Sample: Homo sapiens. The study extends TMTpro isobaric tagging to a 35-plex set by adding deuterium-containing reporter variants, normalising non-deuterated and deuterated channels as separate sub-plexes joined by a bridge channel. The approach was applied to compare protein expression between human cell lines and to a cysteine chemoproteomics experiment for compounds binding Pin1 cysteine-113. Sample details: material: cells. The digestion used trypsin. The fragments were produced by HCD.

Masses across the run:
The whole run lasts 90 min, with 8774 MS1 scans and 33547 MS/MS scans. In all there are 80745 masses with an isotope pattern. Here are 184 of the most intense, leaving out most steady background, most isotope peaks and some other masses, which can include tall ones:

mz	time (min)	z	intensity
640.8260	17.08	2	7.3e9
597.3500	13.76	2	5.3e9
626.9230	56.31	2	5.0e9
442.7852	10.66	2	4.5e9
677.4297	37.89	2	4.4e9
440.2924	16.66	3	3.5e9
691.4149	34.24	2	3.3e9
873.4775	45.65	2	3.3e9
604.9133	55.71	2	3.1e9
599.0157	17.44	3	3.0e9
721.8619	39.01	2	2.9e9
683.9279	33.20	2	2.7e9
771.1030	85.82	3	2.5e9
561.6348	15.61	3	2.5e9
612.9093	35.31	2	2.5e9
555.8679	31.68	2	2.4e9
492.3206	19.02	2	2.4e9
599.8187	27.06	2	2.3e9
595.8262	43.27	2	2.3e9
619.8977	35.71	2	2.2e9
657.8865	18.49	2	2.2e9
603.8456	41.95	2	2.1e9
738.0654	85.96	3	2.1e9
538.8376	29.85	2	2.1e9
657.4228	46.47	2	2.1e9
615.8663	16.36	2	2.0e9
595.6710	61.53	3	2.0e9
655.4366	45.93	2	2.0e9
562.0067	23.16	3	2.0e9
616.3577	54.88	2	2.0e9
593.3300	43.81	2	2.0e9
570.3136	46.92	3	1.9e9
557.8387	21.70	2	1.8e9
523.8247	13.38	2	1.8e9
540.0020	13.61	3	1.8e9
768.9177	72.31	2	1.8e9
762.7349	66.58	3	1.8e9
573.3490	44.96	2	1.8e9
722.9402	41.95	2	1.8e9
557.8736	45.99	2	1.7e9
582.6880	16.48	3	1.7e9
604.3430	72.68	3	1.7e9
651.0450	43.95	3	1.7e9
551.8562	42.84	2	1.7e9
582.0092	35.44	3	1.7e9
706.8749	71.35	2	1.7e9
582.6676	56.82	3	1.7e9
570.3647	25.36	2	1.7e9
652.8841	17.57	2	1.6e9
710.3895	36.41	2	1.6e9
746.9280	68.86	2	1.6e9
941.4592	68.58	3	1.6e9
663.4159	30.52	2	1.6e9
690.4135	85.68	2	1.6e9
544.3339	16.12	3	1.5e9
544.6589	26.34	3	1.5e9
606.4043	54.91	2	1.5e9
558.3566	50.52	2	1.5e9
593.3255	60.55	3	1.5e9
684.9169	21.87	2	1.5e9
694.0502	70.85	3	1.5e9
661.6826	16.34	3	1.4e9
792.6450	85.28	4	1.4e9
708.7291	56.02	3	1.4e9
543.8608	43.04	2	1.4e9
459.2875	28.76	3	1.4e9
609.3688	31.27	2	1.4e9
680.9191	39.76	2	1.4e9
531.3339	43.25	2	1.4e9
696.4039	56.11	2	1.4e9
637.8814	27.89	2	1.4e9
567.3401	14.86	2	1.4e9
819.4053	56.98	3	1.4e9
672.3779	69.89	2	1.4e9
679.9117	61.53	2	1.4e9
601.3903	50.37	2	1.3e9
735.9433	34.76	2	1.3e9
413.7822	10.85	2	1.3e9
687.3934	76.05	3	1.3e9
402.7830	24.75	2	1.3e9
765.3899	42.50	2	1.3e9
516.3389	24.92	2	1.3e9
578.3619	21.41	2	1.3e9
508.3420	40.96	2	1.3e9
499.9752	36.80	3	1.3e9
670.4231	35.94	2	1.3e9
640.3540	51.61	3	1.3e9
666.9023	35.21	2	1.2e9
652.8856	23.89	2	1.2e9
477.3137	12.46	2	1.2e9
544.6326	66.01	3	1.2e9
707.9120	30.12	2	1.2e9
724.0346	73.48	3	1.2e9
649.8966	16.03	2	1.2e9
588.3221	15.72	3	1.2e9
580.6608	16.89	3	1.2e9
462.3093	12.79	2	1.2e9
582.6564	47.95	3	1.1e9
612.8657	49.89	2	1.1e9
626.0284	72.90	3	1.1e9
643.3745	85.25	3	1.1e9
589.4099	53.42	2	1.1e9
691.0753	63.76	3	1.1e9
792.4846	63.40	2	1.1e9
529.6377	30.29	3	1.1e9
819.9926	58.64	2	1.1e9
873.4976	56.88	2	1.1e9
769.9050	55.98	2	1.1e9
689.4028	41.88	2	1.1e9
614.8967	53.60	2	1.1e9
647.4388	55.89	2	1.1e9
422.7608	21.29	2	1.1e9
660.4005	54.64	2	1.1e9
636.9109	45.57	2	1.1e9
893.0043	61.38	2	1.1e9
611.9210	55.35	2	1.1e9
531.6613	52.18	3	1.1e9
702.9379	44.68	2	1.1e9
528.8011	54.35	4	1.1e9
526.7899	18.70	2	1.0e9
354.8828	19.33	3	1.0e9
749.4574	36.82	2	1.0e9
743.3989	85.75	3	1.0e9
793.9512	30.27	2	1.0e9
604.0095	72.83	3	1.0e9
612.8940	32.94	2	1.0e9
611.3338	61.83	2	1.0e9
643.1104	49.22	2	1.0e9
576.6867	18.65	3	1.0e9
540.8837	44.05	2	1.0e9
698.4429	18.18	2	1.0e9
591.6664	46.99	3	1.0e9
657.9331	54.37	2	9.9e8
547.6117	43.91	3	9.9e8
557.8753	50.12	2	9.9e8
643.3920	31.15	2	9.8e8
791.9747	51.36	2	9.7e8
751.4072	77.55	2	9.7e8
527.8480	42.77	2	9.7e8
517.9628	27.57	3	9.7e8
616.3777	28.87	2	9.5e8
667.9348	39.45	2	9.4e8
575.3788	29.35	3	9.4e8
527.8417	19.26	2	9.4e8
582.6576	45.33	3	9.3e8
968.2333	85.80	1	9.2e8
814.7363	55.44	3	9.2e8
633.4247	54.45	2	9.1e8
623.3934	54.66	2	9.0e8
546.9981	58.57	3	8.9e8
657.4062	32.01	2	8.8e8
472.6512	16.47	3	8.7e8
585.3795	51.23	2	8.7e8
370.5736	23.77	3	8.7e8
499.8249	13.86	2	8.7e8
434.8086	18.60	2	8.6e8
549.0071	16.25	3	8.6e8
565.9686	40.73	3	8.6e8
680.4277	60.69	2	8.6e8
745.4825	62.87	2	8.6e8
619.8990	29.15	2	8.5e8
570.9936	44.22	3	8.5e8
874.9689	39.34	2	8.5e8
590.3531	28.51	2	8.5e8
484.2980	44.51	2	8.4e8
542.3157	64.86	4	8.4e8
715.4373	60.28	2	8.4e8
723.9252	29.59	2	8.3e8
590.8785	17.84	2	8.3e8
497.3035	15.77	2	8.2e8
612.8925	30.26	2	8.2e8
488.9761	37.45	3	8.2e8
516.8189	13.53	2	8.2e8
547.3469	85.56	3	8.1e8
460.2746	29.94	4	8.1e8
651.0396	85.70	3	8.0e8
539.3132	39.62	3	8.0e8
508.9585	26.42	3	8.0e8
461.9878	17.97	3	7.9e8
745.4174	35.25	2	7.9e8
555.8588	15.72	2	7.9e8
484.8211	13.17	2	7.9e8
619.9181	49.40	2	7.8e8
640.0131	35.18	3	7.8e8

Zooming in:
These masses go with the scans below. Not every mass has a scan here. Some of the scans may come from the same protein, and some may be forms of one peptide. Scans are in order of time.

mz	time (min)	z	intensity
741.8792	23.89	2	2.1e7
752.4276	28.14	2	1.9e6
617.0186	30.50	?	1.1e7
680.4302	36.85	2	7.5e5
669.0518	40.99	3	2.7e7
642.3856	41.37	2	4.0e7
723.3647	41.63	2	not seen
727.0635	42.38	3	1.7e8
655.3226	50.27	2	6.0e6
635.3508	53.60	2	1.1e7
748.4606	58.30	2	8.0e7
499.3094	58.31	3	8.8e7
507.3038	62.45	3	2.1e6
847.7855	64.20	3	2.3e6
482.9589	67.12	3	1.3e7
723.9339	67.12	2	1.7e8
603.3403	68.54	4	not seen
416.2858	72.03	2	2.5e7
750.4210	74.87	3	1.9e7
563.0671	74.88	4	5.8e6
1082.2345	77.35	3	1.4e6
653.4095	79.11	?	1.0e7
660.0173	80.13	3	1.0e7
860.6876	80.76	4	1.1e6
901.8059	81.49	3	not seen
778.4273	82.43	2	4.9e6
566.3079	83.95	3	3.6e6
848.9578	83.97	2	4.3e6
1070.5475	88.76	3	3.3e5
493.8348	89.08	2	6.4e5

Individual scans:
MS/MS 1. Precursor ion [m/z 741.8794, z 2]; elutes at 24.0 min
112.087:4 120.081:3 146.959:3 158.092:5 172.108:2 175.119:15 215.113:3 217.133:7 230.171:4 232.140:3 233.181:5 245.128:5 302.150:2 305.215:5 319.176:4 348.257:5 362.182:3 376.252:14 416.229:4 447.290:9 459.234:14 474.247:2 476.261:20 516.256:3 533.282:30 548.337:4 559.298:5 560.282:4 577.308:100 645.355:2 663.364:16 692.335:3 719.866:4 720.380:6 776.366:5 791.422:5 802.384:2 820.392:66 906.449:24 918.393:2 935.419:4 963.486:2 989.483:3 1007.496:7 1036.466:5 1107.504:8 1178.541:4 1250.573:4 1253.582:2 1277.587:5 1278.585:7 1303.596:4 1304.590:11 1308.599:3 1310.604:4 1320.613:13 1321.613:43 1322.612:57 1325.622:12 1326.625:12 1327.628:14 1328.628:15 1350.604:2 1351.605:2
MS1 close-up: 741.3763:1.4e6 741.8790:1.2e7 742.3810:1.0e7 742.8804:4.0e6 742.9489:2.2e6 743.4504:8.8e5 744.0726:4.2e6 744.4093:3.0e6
Top candidate: (tmtpro)-AATDGADTPFGR
Estimated confidence: high
Close rivals: none in contention
Protein: RelA-associated inhibitor (PPP1R13L, Q8WUF5)
Identified fragments:
R-NH3 immonium 112.087
F immonium 120.081
y1-NH3 158.092
y1 175.119
y2-NH3 215.113
internal PF-CO 217.133
y2 232.140
internal PF 245.128
internal PFG 302.150
cleaved tag 305.215
a1 348.257
y3-NH3 362.182
b1 376.252
b2 447.290
y4-NH3 459.234
y4 476.261
b3 548.337
y5-H2O 559.298
y5-NH3 560.282
y5 577.308
b4-H2O 645.355
b4 663.364
y6 692.335
b5 720.380
b6 791.422
y8-H2O 802.384
y8 820.392
b7 906.449
y9-NH3 918.393
y9 935.419
b8-H2O 989.483
b8 1007.496
y10 1036.466
y11 1107.504

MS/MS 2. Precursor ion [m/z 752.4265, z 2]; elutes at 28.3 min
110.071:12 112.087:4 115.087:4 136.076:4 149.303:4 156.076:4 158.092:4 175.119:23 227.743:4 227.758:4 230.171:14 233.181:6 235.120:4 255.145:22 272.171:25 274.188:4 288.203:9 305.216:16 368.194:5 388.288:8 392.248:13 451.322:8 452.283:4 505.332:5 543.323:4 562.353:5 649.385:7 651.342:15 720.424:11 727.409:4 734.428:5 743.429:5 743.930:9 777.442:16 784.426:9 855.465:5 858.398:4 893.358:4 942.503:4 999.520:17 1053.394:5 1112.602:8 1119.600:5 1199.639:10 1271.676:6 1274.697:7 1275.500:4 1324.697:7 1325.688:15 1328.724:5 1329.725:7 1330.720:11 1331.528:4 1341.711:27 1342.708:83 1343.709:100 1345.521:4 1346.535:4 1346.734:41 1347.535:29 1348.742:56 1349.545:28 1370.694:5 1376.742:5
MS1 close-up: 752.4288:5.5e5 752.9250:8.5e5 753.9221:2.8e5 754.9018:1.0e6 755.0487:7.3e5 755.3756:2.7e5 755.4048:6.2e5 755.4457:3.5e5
Top candidate: (tmtpro)-SLGSAGPSGTLPR
Estimated confidence: high
Close rivals: none in contention
Protein: RelA-associated inhibitor (PPP1R13L, Q8WUF5)
Identified fragments:
R-NH3 immonium 112.087
y1-NH3 158.092
y1 175.119
y2-NH3 255.145
y2 272.171
cleaved tag 305.216
b1 392.248
b2 505.332
y5 543.323
b3 562.353
b4 649.385
b5 720.424
y7 727.409
prec-H2O 2+ 743.429
prec-H2O 2+ isotope 743.930
b6 777.442
y8 784.426
y9 855.465
y10 942.503
y11 999.520
y12 1112.602
b10 1119.600
b12 1329.725
b12 isotope 1330.720

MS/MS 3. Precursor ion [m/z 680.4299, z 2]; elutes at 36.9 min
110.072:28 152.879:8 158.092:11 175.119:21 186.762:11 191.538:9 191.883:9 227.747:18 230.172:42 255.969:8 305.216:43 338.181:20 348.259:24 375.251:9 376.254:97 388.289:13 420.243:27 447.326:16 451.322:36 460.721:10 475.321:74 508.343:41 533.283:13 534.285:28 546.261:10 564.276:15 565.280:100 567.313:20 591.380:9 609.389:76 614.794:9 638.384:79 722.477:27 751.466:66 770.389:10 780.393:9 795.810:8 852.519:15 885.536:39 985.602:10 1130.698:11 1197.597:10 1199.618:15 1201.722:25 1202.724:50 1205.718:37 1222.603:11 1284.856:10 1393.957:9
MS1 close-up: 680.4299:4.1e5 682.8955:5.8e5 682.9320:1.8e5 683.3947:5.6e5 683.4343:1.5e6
Top candidate: (tmtpro)-AVYITGK(tmtpro)
Estimated confidence: fairly high
Close rivals: none in contention
Protein: Intermembrane lipid transfer protein VPS13A (VPS13A, Q96RL7)
Identified fragments:
cleaved tag 305.216
a1 348.259
b1 376.254
a2 447.326
y1 451.322
b2 475.321
y2 508.343
y3-H2O 591.380
y3 609.389
b3 638.384
y4 722.477
b4 751.466
b5 852.519
y5 885.536

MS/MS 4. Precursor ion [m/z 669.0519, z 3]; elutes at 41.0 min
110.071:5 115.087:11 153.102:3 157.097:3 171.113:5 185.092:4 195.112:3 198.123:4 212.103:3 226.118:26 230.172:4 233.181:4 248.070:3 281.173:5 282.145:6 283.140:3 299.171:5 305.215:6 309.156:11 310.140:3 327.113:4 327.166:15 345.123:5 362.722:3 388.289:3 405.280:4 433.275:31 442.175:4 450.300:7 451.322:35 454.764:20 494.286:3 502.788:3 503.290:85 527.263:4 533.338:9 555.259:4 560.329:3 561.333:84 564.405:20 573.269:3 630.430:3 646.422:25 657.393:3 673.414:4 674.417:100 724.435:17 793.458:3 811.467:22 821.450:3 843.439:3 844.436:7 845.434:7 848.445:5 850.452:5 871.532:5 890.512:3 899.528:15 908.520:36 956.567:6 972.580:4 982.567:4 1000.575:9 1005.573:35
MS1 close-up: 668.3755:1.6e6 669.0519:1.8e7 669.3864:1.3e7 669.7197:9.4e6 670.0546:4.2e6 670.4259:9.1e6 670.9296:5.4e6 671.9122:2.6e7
Top candidate: (tmtpro)-QQLPQTPPSC(cam)LK(tmtpro)
Estimated confidence: high
Close rivals: none in contention
Protein: pre-rRNA 2'-O-ribose RNA methyltransferase FTSJ3 (FTSJ3, Q8IY81)
Identified fragments:
internal PS-CO 157.097
internal PS 185.092
internal PP 195.112
internal PQ-CO 198.123
internal PQ 226.118
internal SC(cam) 248.070
internal PPS 282.145
cleaved tag 305.215
internal PQT-H2O 309.156
internal PSC(cam)-H2O 327.113
internal PQT 327.166
internal PSC(cam) 345.123
y3 2+ 362.722
a1 405.280
b1 433.275
internal PPSC(cam) 442.175
y1 451.322
y5 2+ 454.764
y6-H2O 2+ 494.286
y6 2+ 503.290
a2 533.338
internal PPSC(cam)L 555.259
b2 561.333
y2 564.405
a3 646.422
b3-NH3 657.393
b3 674.417
y3 724.435
y4-H2O 793.458
y4 811.467
a5 871.532
y5-H2O 890.512
b5 899.528
y5 908.520
a6 972.580
b6-H2O 982.567
b6 1000.575
y6 1005.573

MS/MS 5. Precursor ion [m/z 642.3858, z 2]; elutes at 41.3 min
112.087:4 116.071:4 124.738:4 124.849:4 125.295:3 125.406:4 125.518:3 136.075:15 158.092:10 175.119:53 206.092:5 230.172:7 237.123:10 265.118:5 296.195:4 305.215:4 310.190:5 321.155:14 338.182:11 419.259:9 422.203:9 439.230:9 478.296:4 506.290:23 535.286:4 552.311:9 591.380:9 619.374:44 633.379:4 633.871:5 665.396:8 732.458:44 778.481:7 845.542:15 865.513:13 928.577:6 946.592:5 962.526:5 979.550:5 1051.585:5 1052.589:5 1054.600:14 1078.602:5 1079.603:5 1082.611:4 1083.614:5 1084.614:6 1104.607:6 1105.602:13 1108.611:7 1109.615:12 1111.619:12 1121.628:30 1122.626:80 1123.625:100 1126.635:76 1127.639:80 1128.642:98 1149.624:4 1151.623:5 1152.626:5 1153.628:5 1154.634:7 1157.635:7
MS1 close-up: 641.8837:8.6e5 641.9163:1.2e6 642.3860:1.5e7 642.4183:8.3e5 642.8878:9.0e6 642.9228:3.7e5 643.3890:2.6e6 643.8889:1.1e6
Top candidate: (tmtpro)-NSIILTYR
Estimated confidence: high
Close rivals: none in contention
Protein: Cleavage and polyadenylation specificity factor subunit 2 (CPSF2, Q9P2I0)
Identified fragments:
R-NH3 immonium 112.087
Y immonium 136.075
y1-NH3 158.092
y1 175.119
cleaved tag 305.215
y2-NH3 321.155
y2 338.182
b1 419.259
y3-NH3 422.203
y3 439.230
a2 478.296
b2 506.290
y4-NH3 535.286
y4 552.311
a3 591.380
b3 619.374
prec-H2O 2+ 633.379
prec-NH3 2+ 633.871
y5 665.396
b4 732.458
y6 778.481
b5 845.542
y7 865.513
b6-H2O 928.577
b6 946.592

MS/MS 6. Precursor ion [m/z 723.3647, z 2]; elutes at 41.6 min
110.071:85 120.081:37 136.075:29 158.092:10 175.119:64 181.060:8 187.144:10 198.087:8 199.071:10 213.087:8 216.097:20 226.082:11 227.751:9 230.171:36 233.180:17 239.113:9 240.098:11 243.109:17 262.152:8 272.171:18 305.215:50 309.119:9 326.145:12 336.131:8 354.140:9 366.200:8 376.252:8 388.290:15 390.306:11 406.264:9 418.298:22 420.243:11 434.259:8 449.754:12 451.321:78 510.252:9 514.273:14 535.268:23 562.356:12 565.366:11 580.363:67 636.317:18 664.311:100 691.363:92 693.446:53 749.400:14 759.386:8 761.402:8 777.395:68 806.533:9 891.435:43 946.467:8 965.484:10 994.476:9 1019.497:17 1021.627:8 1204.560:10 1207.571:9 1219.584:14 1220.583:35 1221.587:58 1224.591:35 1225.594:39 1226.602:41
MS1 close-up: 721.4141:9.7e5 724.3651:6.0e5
Top candidate: no reliable match

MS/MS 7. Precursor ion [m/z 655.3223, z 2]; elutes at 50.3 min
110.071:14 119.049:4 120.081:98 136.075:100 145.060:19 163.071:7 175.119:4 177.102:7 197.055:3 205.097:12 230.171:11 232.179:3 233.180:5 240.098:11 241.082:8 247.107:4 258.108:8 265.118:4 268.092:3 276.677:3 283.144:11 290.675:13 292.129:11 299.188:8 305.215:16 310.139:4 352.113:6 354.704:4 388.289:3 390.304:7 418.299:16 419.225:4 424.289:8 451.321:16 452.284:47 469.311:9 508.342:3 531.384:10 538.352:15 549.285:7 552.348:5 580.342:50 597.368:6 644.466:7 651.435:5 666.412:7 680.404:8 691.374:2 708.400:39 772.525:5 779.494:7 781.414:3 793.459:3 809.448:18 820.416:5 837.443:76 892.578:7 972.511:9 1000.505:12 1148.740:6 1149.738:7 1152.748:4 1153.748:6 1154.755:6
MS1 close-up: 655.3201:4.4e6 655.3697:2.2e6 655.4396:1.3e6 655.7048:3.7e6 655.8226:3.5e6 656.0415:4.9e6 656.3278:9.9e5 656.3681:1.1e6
Top candidate: (tmtpro)-FQQEYFGS
Estimated confidence: high
Close rivals: none in contention
Protein: Active regulator of SIRT1 (RPS19BP1, Q86WX3)
Identified fragments:
F immonium 120.081
Y immonium 136.075
y2-H2O 145.060
y2 163.071
internal FG-CO 177.102
internal FG 205.097
internal QE-H2O 240.098
internal QE 258.108
y3-H2O 292.129
cleaved tag 305.215
y3 310.139
a1 424.289
b1 452.284
a2 552.348
b2 580.342
a3 680.404
b3-NH3 691.374
b3 708.400
a4 809.448
b4-NH3 820.416
b4 837.443
a5 972.511
b5 1000.505

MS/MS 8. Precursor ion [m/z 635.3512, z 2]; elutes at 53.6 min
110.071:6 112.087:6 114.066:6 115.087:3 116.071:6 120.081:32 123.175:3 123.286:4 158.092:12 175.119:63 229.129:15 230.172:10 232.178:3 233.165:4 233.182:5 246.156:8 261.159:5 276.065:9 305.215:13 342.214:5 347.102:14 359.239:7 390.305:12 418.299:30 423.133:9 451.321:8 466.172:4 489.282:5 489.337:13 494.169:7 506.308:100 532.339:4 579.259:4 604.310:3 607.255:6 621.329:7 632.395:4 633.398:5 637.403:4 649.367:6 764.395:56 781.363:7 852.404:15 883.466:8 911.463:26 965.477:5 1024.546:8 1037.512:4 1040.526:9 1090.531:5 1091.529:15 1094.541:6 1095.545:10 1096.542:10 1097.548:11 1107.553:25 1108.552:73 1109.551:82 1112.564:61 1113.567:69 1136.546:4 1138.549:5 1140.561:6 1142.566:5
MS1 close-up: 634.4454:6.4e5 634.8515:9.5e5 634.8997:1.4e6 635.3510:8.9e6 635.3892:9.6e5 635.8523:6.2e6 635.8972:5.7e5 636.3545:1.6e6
Top candidate: (tmtpro)-LAC(cam)DFLAR
Estimated confidence: high
Close rivals: none in contention
Protein: pre-rRNA 2'-O-ribose RNA methyltransferase FTSJ3 (FTSJ3, Q8IY81)
Identified fragments:
R-NH3 immonium 112.087
F immonium 120.081
y1-NH3 158.092
y1 175.119
y2-NH3 229.129
internal FL-CO 233.165
y2 246.156
internal FL 261.159
internal C(cam)D 276.065
cleaved tag 305.215
y3-NH3 342.214
internal AC(cam)D 347.102
y3 359.239
a1 390.305
b1 418.299
internal C(cam)DF 423.133
y4-NH3 489.282
b2 489.337
internal AC(cam)DF 494.169
y4 506.308
y5-NH3 604.310
y5 621.329
b3 649.367
b4 764.395
y6 781.363
y7 852.404
a5 883.466
b5 911.463
b6 1024.546

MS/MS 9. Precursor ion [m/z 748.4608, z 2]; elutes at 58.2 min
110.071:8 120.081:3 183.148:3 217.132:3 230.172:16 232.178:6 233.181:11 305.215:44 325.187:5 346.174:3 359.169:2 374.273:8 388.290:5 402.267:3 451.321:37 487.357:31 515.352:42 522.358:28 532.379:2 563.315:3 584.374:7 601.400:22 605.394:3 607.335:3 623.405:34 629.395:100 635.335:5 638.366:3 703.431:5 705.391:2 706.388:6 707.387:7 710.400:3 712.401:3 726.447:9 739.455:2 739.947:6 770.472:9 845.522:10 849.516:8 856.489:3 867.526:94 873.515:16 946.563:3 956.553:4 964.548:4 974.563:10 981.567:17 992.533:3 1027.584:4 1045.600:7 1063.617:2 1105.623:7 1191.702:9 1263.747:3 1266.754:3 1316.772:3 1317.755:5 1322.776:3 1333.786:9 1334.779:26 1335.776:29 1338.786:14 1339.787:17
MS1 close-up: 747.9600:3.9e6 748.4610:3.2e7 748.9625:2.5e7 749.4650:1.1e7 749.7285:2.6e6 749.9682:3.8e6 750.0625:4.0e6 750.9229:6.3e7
Top candidate: (tmtpro)-PLNPFTAK(tmtpro)
Estimated confidence: fairly high
Close rivals: none in contention
Identified fragments:
F immonium 120.081
cleaved tag 305.215
internal LNP 325.187
internal PFT 346.174
internal NPF 359.169
a1 374.273
b1 402.267
y1 451.321
a2 487.357
b2 515.352
y2 522.358
a3 601.400
y3-H2O 605.394
y3 623.405
b3 629.395
b4 726.447
prec-H2O 2+ 739.455
prec-NH3 2+ 739.947
y4 770.472
a5 845.522
y5-H2O 849.516
b5-NH3 856.489
y5 867.526
b5 873.515
a6 946.563
b6-H2O 956.553
y6-NH3 964.548
b6 974.563
y6 981.567
b7-H2O 1027.584
b7 1045.600

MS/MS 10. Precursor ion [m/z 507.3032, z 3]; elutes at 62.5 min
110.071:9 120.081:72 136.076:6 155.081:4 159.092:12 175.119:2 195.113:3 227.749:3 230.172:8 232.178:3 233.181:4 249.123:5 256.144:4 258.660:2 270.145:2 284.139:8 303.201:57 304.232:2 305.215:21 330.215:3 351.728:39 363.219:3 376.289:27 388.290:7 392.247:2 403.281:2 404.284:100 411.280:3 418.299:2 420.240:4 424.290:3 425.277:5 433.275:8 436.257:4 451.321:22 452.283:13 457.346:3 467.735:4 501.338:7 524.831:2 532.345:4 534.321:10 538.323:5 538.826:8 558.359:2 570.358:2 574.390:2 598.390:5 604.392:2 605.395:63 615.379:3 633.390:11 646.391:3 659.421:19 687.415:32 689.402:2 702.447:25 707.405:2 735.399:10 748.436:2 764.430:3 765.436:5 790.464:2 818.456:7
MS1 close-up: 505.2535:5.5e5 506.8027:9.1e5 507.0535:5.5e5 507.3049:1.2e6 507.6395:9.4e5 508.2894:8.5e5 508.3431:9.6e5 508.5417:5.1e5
Top candidate: (tmtpro)-VPWMPPGK(tmtpro)
Estimated confidence: high
Close rivals: none in contention
Protein: Outer dense fiber protein 2 (ODF2, Q5BJF6)
Identified fragments:
internal PG 155.081
W immonium 159.092
internal PP 195.113
internal PW-CO 256.144
internal PW 284.139
y3 2+ 303.201
cleaved tag 305.215
y4 2+ 351.728
a1 376.289
b1 404.284
y1 451.321
b2 501.338
y3 605.395
a3 659.421
b3 687.415
y4 702.447
a4 790.464
b4 818.456

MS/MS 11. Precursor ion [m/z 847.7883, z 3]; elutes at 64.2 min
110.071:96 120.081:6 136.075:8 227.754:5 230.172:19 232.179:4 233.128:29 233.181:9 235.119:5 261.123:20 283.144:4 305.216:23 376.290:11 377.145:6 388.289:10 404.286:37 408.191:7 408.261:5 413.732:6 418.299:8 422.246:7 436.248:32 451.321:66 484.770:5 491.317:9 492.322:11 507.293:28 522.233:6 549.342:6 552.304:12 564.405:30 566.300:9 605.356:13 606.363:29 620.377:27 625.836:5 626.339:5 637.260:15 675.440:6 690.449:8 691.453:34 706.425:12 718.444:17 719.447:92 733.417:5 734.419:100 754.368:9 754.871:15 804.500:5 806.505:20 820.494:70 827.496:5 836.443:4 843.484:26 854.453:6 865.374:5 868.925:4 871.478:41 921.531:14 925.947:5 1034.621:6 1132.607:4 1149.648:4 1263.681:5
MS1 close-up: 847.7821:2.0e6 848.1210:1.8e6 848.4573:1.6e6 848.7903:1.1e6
Top candidate: (tmtpro)-MALNHPYFNDLDNQIK(tmtpro)
Estimated confidence: high
Close rivals: none in contention
Protein: Cyclin-dependent kinase 1 (CDK1, P06493)
Identified fragments:
H immonium 110.071
F immonium 120.081
Y immonium 136.075
internal PY-CO 233.128
internal HP 235.119
internal PY 261.123
cleaved tag 305.216
internal FND 377.145
internal PYF 408.191
a1 408.261
y1 451.321
b6 2+ 484.770
b2 507.293
internal PYFN 522.233
y2 564.405
b7 2+ 566.300
b3 620.377
internal PYFND 637.260
y3-NH3 675.440
a4 706.425
b4 734.419
b10 2+ 754.368
b10 2+ isotope 754.871
y4 806.505
a5 843.484
b5-NH3 854.453
b5 871.478
y5 921.531
y6 1034.621
y7-NH3 1132.607
y7 1149.648
y8 1263.681

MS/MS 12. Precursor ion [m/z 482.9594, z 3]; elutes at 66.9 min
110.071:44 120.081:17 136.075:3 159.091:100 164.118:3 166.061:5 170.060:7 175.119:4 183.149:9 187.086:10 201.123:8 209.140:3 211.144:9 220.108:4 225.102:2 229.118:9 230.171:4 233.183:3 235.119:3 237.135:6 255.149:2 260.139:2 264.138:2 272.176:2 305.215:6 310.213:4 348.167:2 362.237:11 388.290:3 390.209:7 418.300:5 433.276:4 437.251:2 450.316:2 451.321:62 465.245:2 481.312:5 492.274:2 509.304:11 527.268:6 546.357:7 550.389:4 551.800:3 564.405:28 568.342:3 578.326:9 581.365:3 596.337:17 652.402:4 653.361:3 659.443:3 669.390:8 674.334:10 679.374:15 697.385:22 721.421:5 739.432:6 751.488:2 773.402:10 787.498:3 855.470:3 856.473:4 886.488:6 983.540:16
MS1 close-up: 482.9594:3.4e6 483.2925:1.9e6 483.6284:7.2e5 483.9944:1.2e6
Top candidate: (tmtpro)-GFSTWLK(tmtpro)
Estimated confidence: high
Close rivals: none in contention
Protein: Moesin (MSN, P26038)
Identified fragments:
F immonium 120.081
W immonium 159.091
cleaved tag 305.215
b1 362.237
y1 451.321
a2 481.312
b2 509.304
y2 564.405
a3 568.342
b3-H2O 578.326
b3 596.337
a4 669.390
b4-H2O 679.374
b4 697.385

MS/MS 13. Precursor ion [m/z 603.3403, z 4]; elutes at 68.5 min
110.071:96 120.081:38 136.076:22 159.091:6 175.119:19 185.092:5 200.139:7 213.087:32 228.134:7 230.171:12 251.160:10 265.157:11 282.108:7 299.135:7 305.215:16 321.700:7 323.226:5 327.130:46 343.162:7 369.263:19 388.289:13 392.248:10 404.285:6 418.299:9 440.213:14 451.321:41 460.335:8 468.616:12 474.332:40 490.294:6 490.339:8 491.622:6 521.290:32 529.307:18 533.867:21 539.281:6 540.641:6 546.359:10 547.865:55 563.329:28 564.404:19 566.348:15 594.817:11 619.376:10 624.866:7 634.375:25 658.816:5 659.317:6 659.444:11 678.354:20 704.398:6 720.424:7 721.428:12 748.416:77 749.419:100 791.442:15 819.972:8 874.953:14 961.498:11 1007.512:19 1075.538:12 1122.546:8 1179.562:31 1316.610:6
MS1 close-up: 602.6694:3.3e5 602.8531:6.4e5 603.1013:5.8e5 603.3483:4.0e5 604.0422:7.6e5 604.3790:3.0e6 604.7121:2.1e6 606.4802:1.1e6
Top candidate: (tmtpro)-K(tmtpro)PLFHGDSEIDQLFR
Estimated confidence: high
Close rivals: none in contention
Protein: Cyclin-dependent kinase 1 (CDK1, P06493)
Identified fragments:
H immonium 110.071
F immonium 120.081
y1 175.119
cleaved tag 305.215
b1 2+ 369.263
b7 3+ 468.616
b3 2+ 474.332
b9 3+ 540.641
b4 2+ 547.865
y4 563.329
y11 2+ 658.816
y11 2+ isotope 659.317
y5 678.354
y6 791.442
y8 1007.512
y9 1122.546
y10 1179.562
y11 1316.610

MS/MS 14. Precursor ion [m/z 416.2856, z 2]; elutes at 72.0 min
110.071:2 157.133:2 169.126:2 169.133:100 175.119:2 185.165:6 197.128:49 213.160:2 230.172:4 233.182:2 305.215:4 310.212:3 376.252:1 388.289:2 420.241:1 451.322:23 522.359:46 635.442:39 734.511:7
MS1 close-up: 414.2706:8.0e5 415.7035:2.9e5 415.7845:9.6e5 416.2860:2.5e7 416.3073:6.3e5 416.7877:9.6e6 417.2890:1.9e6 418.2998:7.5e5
Top candidate: no reliable match

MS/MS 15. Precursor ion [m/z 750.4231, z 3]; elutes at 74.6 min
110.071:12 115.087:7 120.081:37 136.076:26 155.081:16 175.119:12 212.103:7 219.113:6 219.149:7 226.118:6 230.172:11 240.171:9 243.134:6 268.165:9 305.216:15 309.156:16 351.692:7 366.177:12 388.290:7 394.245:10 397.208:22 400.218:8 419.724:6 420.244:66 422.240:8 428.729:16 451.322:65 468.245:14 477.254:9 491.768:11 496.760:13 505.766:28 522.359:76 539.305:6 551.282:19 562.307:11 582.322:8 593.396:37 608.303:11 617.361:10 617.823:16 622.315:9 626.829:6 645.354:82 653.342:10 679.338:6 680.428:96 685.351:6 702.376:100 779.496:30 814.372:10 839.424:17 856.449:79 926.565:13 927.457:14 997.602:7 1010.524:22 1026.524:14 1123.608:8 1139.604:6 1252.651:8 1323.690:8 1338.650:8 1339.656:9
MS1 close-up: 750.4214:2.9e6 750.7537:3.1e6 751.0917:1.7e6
Top candidate: (tmtpro)-DPQGPGPGLEAFVSAAK(tmtpro)
Estimated confidence: high
Close rivals: none in contention
Protein: Nucleolar pre-ribosomal-associated protein 1 (URB1, O60287)
Identified fragments:
F immonium 120.081
internal GP 155.081
internal GPG 212.103
internal AF 219.113
internal PQ 226.118
internal LE 243.134
internal PGL 268.165
cleaved tag 305.216
internal GPGP 309.156
internal PGLE 397.208
b1 420.244
internal PGPGL 422.240
y1 451.322
internal PGLEA 468.245
y2 522.359
internal PGPGLE 551.282
y3 593.396
a3 617.361
b3 645.354
y4 680.428
b4-NH3 685.351
b4 702.376
y5 779.496
b6-NH3 839.424
b6 856.449
y6 926.565
y7 997.602
b8 1010.524
b9 1123.608
b10 1252.651
b11 1323.690

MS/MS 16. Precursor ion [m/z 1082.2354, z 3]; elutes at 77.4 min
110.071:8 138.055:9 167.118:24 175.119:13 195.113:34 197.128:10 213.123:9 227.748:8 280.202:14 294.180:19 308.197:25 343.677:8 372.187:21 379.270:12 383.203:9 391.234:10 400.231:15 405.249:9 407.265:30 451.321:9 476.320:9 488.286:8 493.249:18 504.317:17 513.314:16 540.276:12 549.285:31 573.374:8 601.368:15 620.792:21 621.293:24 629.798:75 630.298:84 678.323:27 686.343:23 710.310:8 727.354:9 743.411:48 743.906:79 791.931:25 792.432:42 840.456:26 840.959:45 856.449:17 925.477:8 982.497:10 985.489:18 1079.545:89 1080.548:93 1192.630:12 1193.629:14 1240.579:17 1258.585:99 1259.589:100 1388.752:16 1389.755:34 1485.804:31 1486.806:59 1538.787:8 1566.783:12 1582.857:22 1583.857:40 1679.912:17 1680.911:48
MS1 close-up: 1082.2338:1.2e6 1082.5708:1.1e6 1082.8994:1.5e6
Top candidate: (tmtpro)-EDHGLETGDPPLPPPPVLPGPGEELPGAR
Estimated confidence: high
Close rivals: none in contention
Protein: Uncharacterized protein C9orf40 (C9orf40, Q8IXQ3)
Identified fragments:
H immonium 110.071
internal PP-CO 167.118
y1 175.119
internal PP 195.113
internal PV 197.128
internal PPV 294.180
internal PPL 308.197
b3 2+ 343.677
b4 2+ 372.187
y4-NH3 383.203
internal PPPV 391.234
y4 400.231
internal PPLP 405.249
internal PPVL 407.265
internal PPPPV 488.286
b6 2+ 493.249
internal PPPVL 504.317
y5 513.314
y11 2+ 540.276
b2 549.285
internal PPPPVL 601.368
b9-H2O 2+ 620.792
b9-H2O 2+ isotope 621.293
b9 2+ 629.798
b9 2+ isotope 630.298
b10 2+ 678.323
b3 686.343
y15 2+ 743.411
y15 2+ isotope 743.906
y16 2+ 791.931
y16 2+ isotope 792.432
y17 2+ 840.456
y17 2+ isotope 840.959
b5 856.449
y9 925.477
y10 982.497
b6 985.489
y11 1079.545
y11 isotope 1080.548
y12 1192.630
y12 isotope 1193.629
b9-H2O 1240.579
b9 1258.585
b9 isotope 1259.589
y14 1388.752
y15 1485.804
y16 1582.857
y16 isotope 1583.857
y17 1679.912

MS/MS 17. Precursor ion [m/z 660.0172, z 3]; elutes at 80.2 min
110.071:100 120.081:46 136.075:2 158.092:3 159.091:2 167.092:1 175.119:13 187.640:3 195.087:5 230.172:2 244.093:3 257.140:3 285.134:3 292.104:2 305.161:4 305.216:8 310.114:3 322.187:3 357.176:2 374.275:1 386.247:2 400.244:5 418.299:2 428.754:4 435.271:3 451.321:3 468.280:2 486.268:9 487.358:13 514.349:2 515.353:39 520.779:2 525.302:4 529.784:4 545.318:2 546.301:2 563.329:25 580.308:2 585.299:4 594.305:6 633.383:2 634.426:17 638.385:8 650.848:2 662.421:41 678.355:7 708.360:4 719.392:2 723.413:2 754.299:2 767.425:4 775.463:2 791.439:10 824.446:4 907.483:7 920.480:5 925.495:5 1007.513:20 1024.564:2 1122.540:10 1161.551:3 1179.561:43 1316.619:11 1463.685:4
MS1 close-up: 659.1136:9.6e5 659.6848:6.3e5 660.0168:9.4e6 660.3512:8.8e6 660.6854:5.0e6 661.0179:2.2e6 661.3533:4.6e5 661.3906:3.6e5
Relative to scan 13, this peptide measures about 432.30 Da lighter. Shared peaks include scan 13's y1, y4, y5, y6, y8, y9, y10 and y11.
Top candidate: (tmtpro)-PLFHGDSEIDQLFR
Estimated confidence: high
Close rivals: none in contention
Protein: Cyclin-dependent kinase 1 (CDK1, P06493)
Identified fragments:
H immonium 110.071
F immonium 120.081
y1-NH3 158.092
internal HG-CO 167.092
y1 175.119
internal HG 195.087
internal DQ 244.093
internal FH-CO 257.140
internal FH 285.134
y2-NH3 305.161
cleaved tag 305.216
internal HGD 310.114
y2 322.187
internal IDQ 357.176
a1 374.275
b4 2+ 400.244
b5 2+ 428.754
y3 435.271
b6 2+ 486.268
a2 487.358
b2 515.353
b7-H2O 2+ 520.779
b7 2+ 529.784
y4-H2O 545.318
y4-NH3 546.301
y4 563.329
b8-H2O 2+ 585.299
b8 2+ 594.305
a3 634.426
b9 2+ 650.848
b3 662.421
y5 678.355
b10 2+ 708.360
y6 791.439
y7 920.480
y8 1007.513
y9 1122.540
y10-H2O 1161.551
y10 1179.561
y11 1316.619
y12 1463.685

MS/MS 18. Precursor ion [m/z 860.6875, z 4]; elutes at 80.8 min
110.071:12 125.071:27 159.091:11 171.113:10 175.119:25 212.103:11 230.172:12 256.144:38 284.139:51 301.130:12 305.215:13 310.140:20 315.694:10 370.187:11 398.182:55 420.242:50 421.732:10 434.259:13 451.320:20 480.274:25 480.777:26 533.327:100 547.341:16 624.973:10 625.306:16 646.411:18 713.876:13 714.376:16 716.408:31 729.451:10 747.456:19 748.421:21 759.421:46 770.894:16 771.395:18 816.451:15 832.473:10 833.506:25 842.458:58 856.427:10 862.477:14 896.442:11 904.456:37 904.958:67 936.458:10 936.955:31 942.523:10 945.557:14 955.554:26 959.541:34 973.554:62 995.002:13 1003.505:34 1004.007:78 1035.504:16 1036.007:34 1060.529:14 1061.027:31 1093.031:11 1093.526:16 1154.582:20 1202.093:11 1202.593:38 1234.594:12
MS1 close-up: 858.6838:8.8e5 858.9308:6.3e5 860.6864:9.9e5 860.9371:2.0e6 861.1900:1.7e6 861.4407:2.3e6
Top candidate: (tmtpro)-DLPETIPWNPTPSM(ox)GGPGTPDSRPPFLSR
Estimated confidence: fairly high
Close rivals: none in contention
Protein: Serine/threonine-protein kinase N1 (PKN1, Q16512)
Identified fragments:
W immonium 159.091
y1 175.119
internal GGP 212.103
cleaved tag 305.215
internal PWN 398.182
b1 420.242
y8 2+ 480.274
y8 2+ isotope 480.777
b2 533.327
y13 2+ 713.876
y13 2+ isotope 714.376
y6 716.408
b4 759.421
y15 2+ 770.894
y15 2+ isotope 771.395
b5-H2O 842.458
prec-NH3 4+ 856.427
y18-CH4SO 2+ 904.456
y18-CH4SO 2+ isotope 904.958
y18 2+ 936.458
y8-NH3 942.523
a6 945.557
y8 959.541
b6 973.554
y20-CH4SO 2+ 1003.505
y20-CH4SO 2+ isotope 1004.007
y20 2+ 1035.504
y20 2+ isotope 1036.007

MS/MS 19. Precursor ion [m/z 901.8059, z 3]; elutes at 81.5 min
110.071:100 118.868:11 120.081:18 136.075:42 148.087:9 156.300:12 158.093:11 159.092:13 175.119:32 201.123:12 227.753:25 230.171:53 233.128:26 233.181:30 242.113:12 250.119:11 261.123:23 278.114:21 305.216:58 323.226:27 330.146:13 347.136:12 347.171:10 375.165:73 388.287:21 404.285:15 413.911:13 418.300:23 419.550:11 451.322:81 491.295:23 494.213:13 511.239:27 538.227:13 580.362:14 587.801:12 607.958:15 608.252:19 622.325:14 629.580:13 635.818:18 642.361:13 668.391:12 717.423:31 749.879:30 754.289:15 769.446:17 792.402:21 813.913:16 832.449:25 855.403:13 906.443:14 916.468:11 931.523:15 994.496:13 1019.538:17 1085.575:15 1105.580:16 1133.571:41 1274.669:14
Top candidate: (tmtpro)-WWDNLNHLNQFVDHEK(tmtpro)
Estimated confidence: high
Close rivals: none in contention
Protein: Isopentenyl-diphosphate Delta-isomerase 1 (IDI1, Q13907)
Identified fragments:
H immonium 110.071
F immonium 120.081
W immonium 159.092
cleaved tag 305.216
y1 451.322
b1 491.295
y2 580.362
b7 2+ 635.818
y3 717.423
b3 792.402
y4 832.449
b4 906.443
y5 931.523
b5 1019.538
a6 1105.580
b6 1133.571

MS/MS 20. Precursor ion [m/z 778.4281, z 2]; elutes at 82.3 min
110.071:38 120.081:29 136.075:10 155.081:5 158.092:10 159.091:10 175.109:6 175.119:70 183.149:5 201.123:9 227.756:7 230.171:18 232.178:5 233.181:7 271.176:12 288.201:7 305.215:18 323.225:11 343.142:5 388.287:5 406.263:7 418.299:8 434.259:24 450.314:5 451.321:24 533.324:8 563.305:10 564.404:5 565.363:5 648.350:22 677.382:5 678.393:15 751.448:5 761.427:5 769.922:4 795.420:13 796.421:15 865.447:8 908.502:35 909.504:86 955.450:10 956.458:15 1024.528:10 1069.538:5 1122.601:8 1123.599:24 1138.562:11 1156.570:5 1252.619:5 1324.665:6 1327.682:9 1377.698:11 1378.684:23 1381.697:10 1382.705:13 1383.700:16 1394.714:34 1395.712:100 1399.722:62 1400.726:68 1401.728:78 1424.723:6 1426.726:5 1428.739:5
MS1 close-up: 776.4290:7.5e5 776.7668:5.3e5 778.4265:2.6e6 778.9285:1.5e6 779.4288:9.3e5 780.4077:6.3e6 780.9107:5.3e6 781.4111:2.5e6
Top candidate: (tmtpro)-EVDFC(cam)ISLLR
Estimated confidence: high
Close rivals: none in contention
Protein: Integrator complex subunit 3 (INTS3, Q68E01)
Identified fragments:
F immonium 120.081
y1-NH3 158.092
y1 175.119
y2-NH3 271.176
y2 288.201
cleaved tag 305.215
a1 406.263
b1 434.259
b2 533.324
b3 648.350
y6 761.427
b4 795.420
y7 908.502
b5 955.450
y9 1122.601

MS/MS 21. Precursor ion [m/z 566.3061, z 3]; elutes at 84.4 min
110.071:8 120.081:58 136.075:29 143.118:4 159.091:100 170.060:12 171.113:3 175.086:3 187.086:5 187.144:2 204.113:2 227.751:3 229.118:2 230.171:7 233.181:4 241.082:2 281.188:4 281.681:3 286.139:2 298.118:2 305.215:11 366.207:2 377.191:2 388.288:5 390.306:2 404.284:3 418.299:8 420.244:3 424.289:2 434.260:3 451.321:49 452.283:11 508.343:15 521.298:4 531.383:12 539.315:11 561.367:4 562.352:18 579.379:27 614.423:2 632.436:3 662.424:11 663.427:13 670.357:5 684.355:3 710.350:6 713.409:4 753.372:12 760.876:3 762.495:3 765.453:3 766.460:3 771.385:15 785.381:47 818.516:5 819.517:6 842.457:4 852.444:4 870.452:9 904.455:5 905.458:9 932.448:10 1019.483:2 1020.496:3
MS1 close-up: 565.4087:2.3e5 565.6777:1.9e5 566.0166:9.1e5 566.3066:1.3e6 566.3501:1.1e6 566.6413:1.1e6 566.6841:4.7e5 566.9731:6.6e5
Top candidate: (tmtpro)-FSMDFWQK(tmtpro)
Estimated confidence: high
Close rivals: none in contention
Protein: Polycomb protein EED (EED, O75530)
Identified fragments:
F immonium 120.081
W immonium 159.091
y2-NH3 2+ 281.681
cleaved tag 305.215
a1 424.289
y1 451.321
b1 452.283
b2-H2O 521.298
b2 539.315
y2-H2O 561.367
y2-NH3 562.352
y2 579.379
b3 670.357
y3 765.453
b4 785.381
a5 904.455
b5 932.448

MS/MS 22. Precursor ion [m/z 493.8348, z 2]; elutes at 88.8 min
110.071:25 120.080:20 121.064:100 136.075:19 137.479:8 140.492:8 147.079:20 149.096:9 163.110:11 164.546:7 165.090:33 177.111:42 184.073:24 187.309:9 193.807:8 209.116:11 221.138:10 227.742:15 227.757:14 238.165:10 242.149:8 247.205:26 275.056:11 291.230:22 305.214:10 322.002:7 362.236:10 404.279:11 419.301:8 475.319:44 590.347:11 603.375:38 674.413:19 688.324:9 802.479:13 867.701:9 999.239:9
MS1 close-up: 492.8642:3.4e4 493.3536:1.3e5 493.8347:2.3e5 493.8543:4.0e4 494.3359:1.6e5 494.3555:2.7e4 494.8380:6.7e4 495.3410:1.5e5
Top candidate: not identified

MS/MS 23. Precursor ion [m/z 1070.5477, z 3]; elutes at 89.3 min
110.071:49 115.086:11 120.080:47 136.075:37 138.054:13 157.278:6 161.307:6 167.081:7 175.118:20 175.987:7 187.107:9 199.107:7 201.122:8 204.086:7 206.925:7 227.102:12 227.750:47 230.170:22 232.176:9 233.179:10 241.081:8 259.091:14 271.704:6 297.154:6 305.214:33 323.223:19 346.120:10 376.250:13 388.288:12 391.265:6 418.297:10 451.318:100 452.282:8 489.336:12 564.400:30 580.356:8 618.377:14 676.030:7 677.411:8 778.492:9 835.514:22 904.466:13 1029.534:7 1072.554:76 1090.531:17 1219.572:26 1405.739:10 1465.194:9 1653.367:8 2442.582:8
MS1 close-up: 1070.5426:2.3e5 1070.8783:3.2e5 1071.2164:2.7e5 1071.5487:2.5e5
Top candidate: not identified

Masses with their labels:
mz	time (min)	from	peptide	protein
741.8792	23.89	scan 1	(tmtpro)-AATDGADTPFGR	PPP1R13L
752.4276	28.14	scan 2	(tmtpro)-SLGSAGPSGTLPR	PPP1R13L
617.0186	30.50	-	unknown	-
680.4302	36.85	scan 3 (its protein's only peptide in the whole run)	(tmtpro)-AVYITGK(tmtpro)	VPS13A (rests on one peptide)
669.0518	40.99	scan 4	(tmtpro)-QQLPQTPPSC(cam)LK(tmtpro)	FTSJ3
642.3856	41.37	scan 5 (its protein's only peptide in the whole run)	(tmtpro)-NSIILTYR	CPSF2 (rests on one peptide)
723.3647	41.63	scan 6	unknown	-
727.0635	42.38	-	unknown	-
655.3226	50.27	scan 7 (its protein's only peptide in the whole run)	(tmtpro)-FQQEYFGS	RPS19BP1 (rests on one peptide)
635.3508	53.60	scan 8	(tmtpro)-LAC(cam)DFLAR	FTSJ3
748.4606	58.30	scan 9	(tmtpro)-PLNPFTAK(tmtpro)	-
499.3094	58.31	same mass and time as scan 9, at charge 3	(tmtpro)-PLNPFTAK(tmtpro)	-
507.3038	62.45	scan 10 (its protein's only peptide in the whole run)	(tmtpro)-VPWMPPGK(tmtpro)	ODF2 (rests on one peptide)
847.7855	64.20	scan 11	(tmtpro)-MALNHPYFNDLDNQIK(tmtpro)	CDK1
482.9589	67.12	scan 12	(tmtpro)-GFSTWLK(tmtpro)	MSN
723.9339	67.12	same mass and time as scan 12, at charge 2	(tmtpro)-GFSTWLK(tmtpro)	MSN
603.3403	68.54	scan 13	(tmtpro)-K(tmtpro)PLFHGDSEIDQLFR	CDK1
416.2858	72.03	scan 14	unknown	-
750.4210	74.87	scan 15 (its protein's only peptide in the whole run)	(tmtpro)-DPQGPGPGLEAFVSAAK(tmtpro)	URB1 (rests on one peptide)
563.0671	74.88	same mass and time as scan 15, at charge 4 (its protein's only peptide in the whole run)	(tmtpro)-DPQGPGPGLEAFVSAAK(tmtpro)	URB1 (rests on one peptide)
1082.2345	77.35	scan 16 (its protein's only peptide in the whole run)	(tmtpro)-EDHGLETGDPPLPPPPVLPGPGEELPGAR	C9orf40 (rests on one peptide)
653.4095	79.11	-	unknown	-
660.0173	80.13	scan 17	(tmtpro)-PLFHGDSEIDQLFR	CDK1
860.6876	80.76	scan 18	(tmtpro)-DLPETIPWNPTPSM(ox)GGPGTPDSRPPFLSR	PKN1
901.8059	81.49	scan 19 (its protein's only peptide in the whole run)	(tmtpro)-WWDNLNHLNQFVDHEK(tmtpro)	IDI1 (rests on one peptide)
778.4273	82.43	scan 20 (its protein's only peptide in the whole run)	(tmtpro)-EVDFC(cam)ISLLR	INTS3 (rests on one peptide)
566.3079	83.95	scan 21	(tmtpro)-FSMDFWQK(tmtpro)	EED
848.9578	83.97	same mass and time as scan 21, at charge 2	(tmtpro)-FSMDFWQK(tmtpro)	EED
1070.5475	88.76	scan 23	unknown	-
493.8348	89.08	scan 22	unknown	-

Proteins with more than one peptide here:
- Scans 1 and 2: 2 peptides of RelA-associated inhibitor (PPP1R13L, Q8WUF5). These scans cover residues 88-99 and 332-344 of its 828 residues.
- Scans 4 and 8: 2 peptides of pre-rRNA 2'-O-ribose RNA methyltransferase FTSJ3 (FTSJ3, Q8IY81). These scans cover residues 143-150 and 568-579 of its 847 residues.
- Scans 11, 13 and 17: 3 peptides of Cyclin-dependent kinase 1 (CDK1, P06493). These scans cover residues 201-215 and 280-295 of its 297 residues.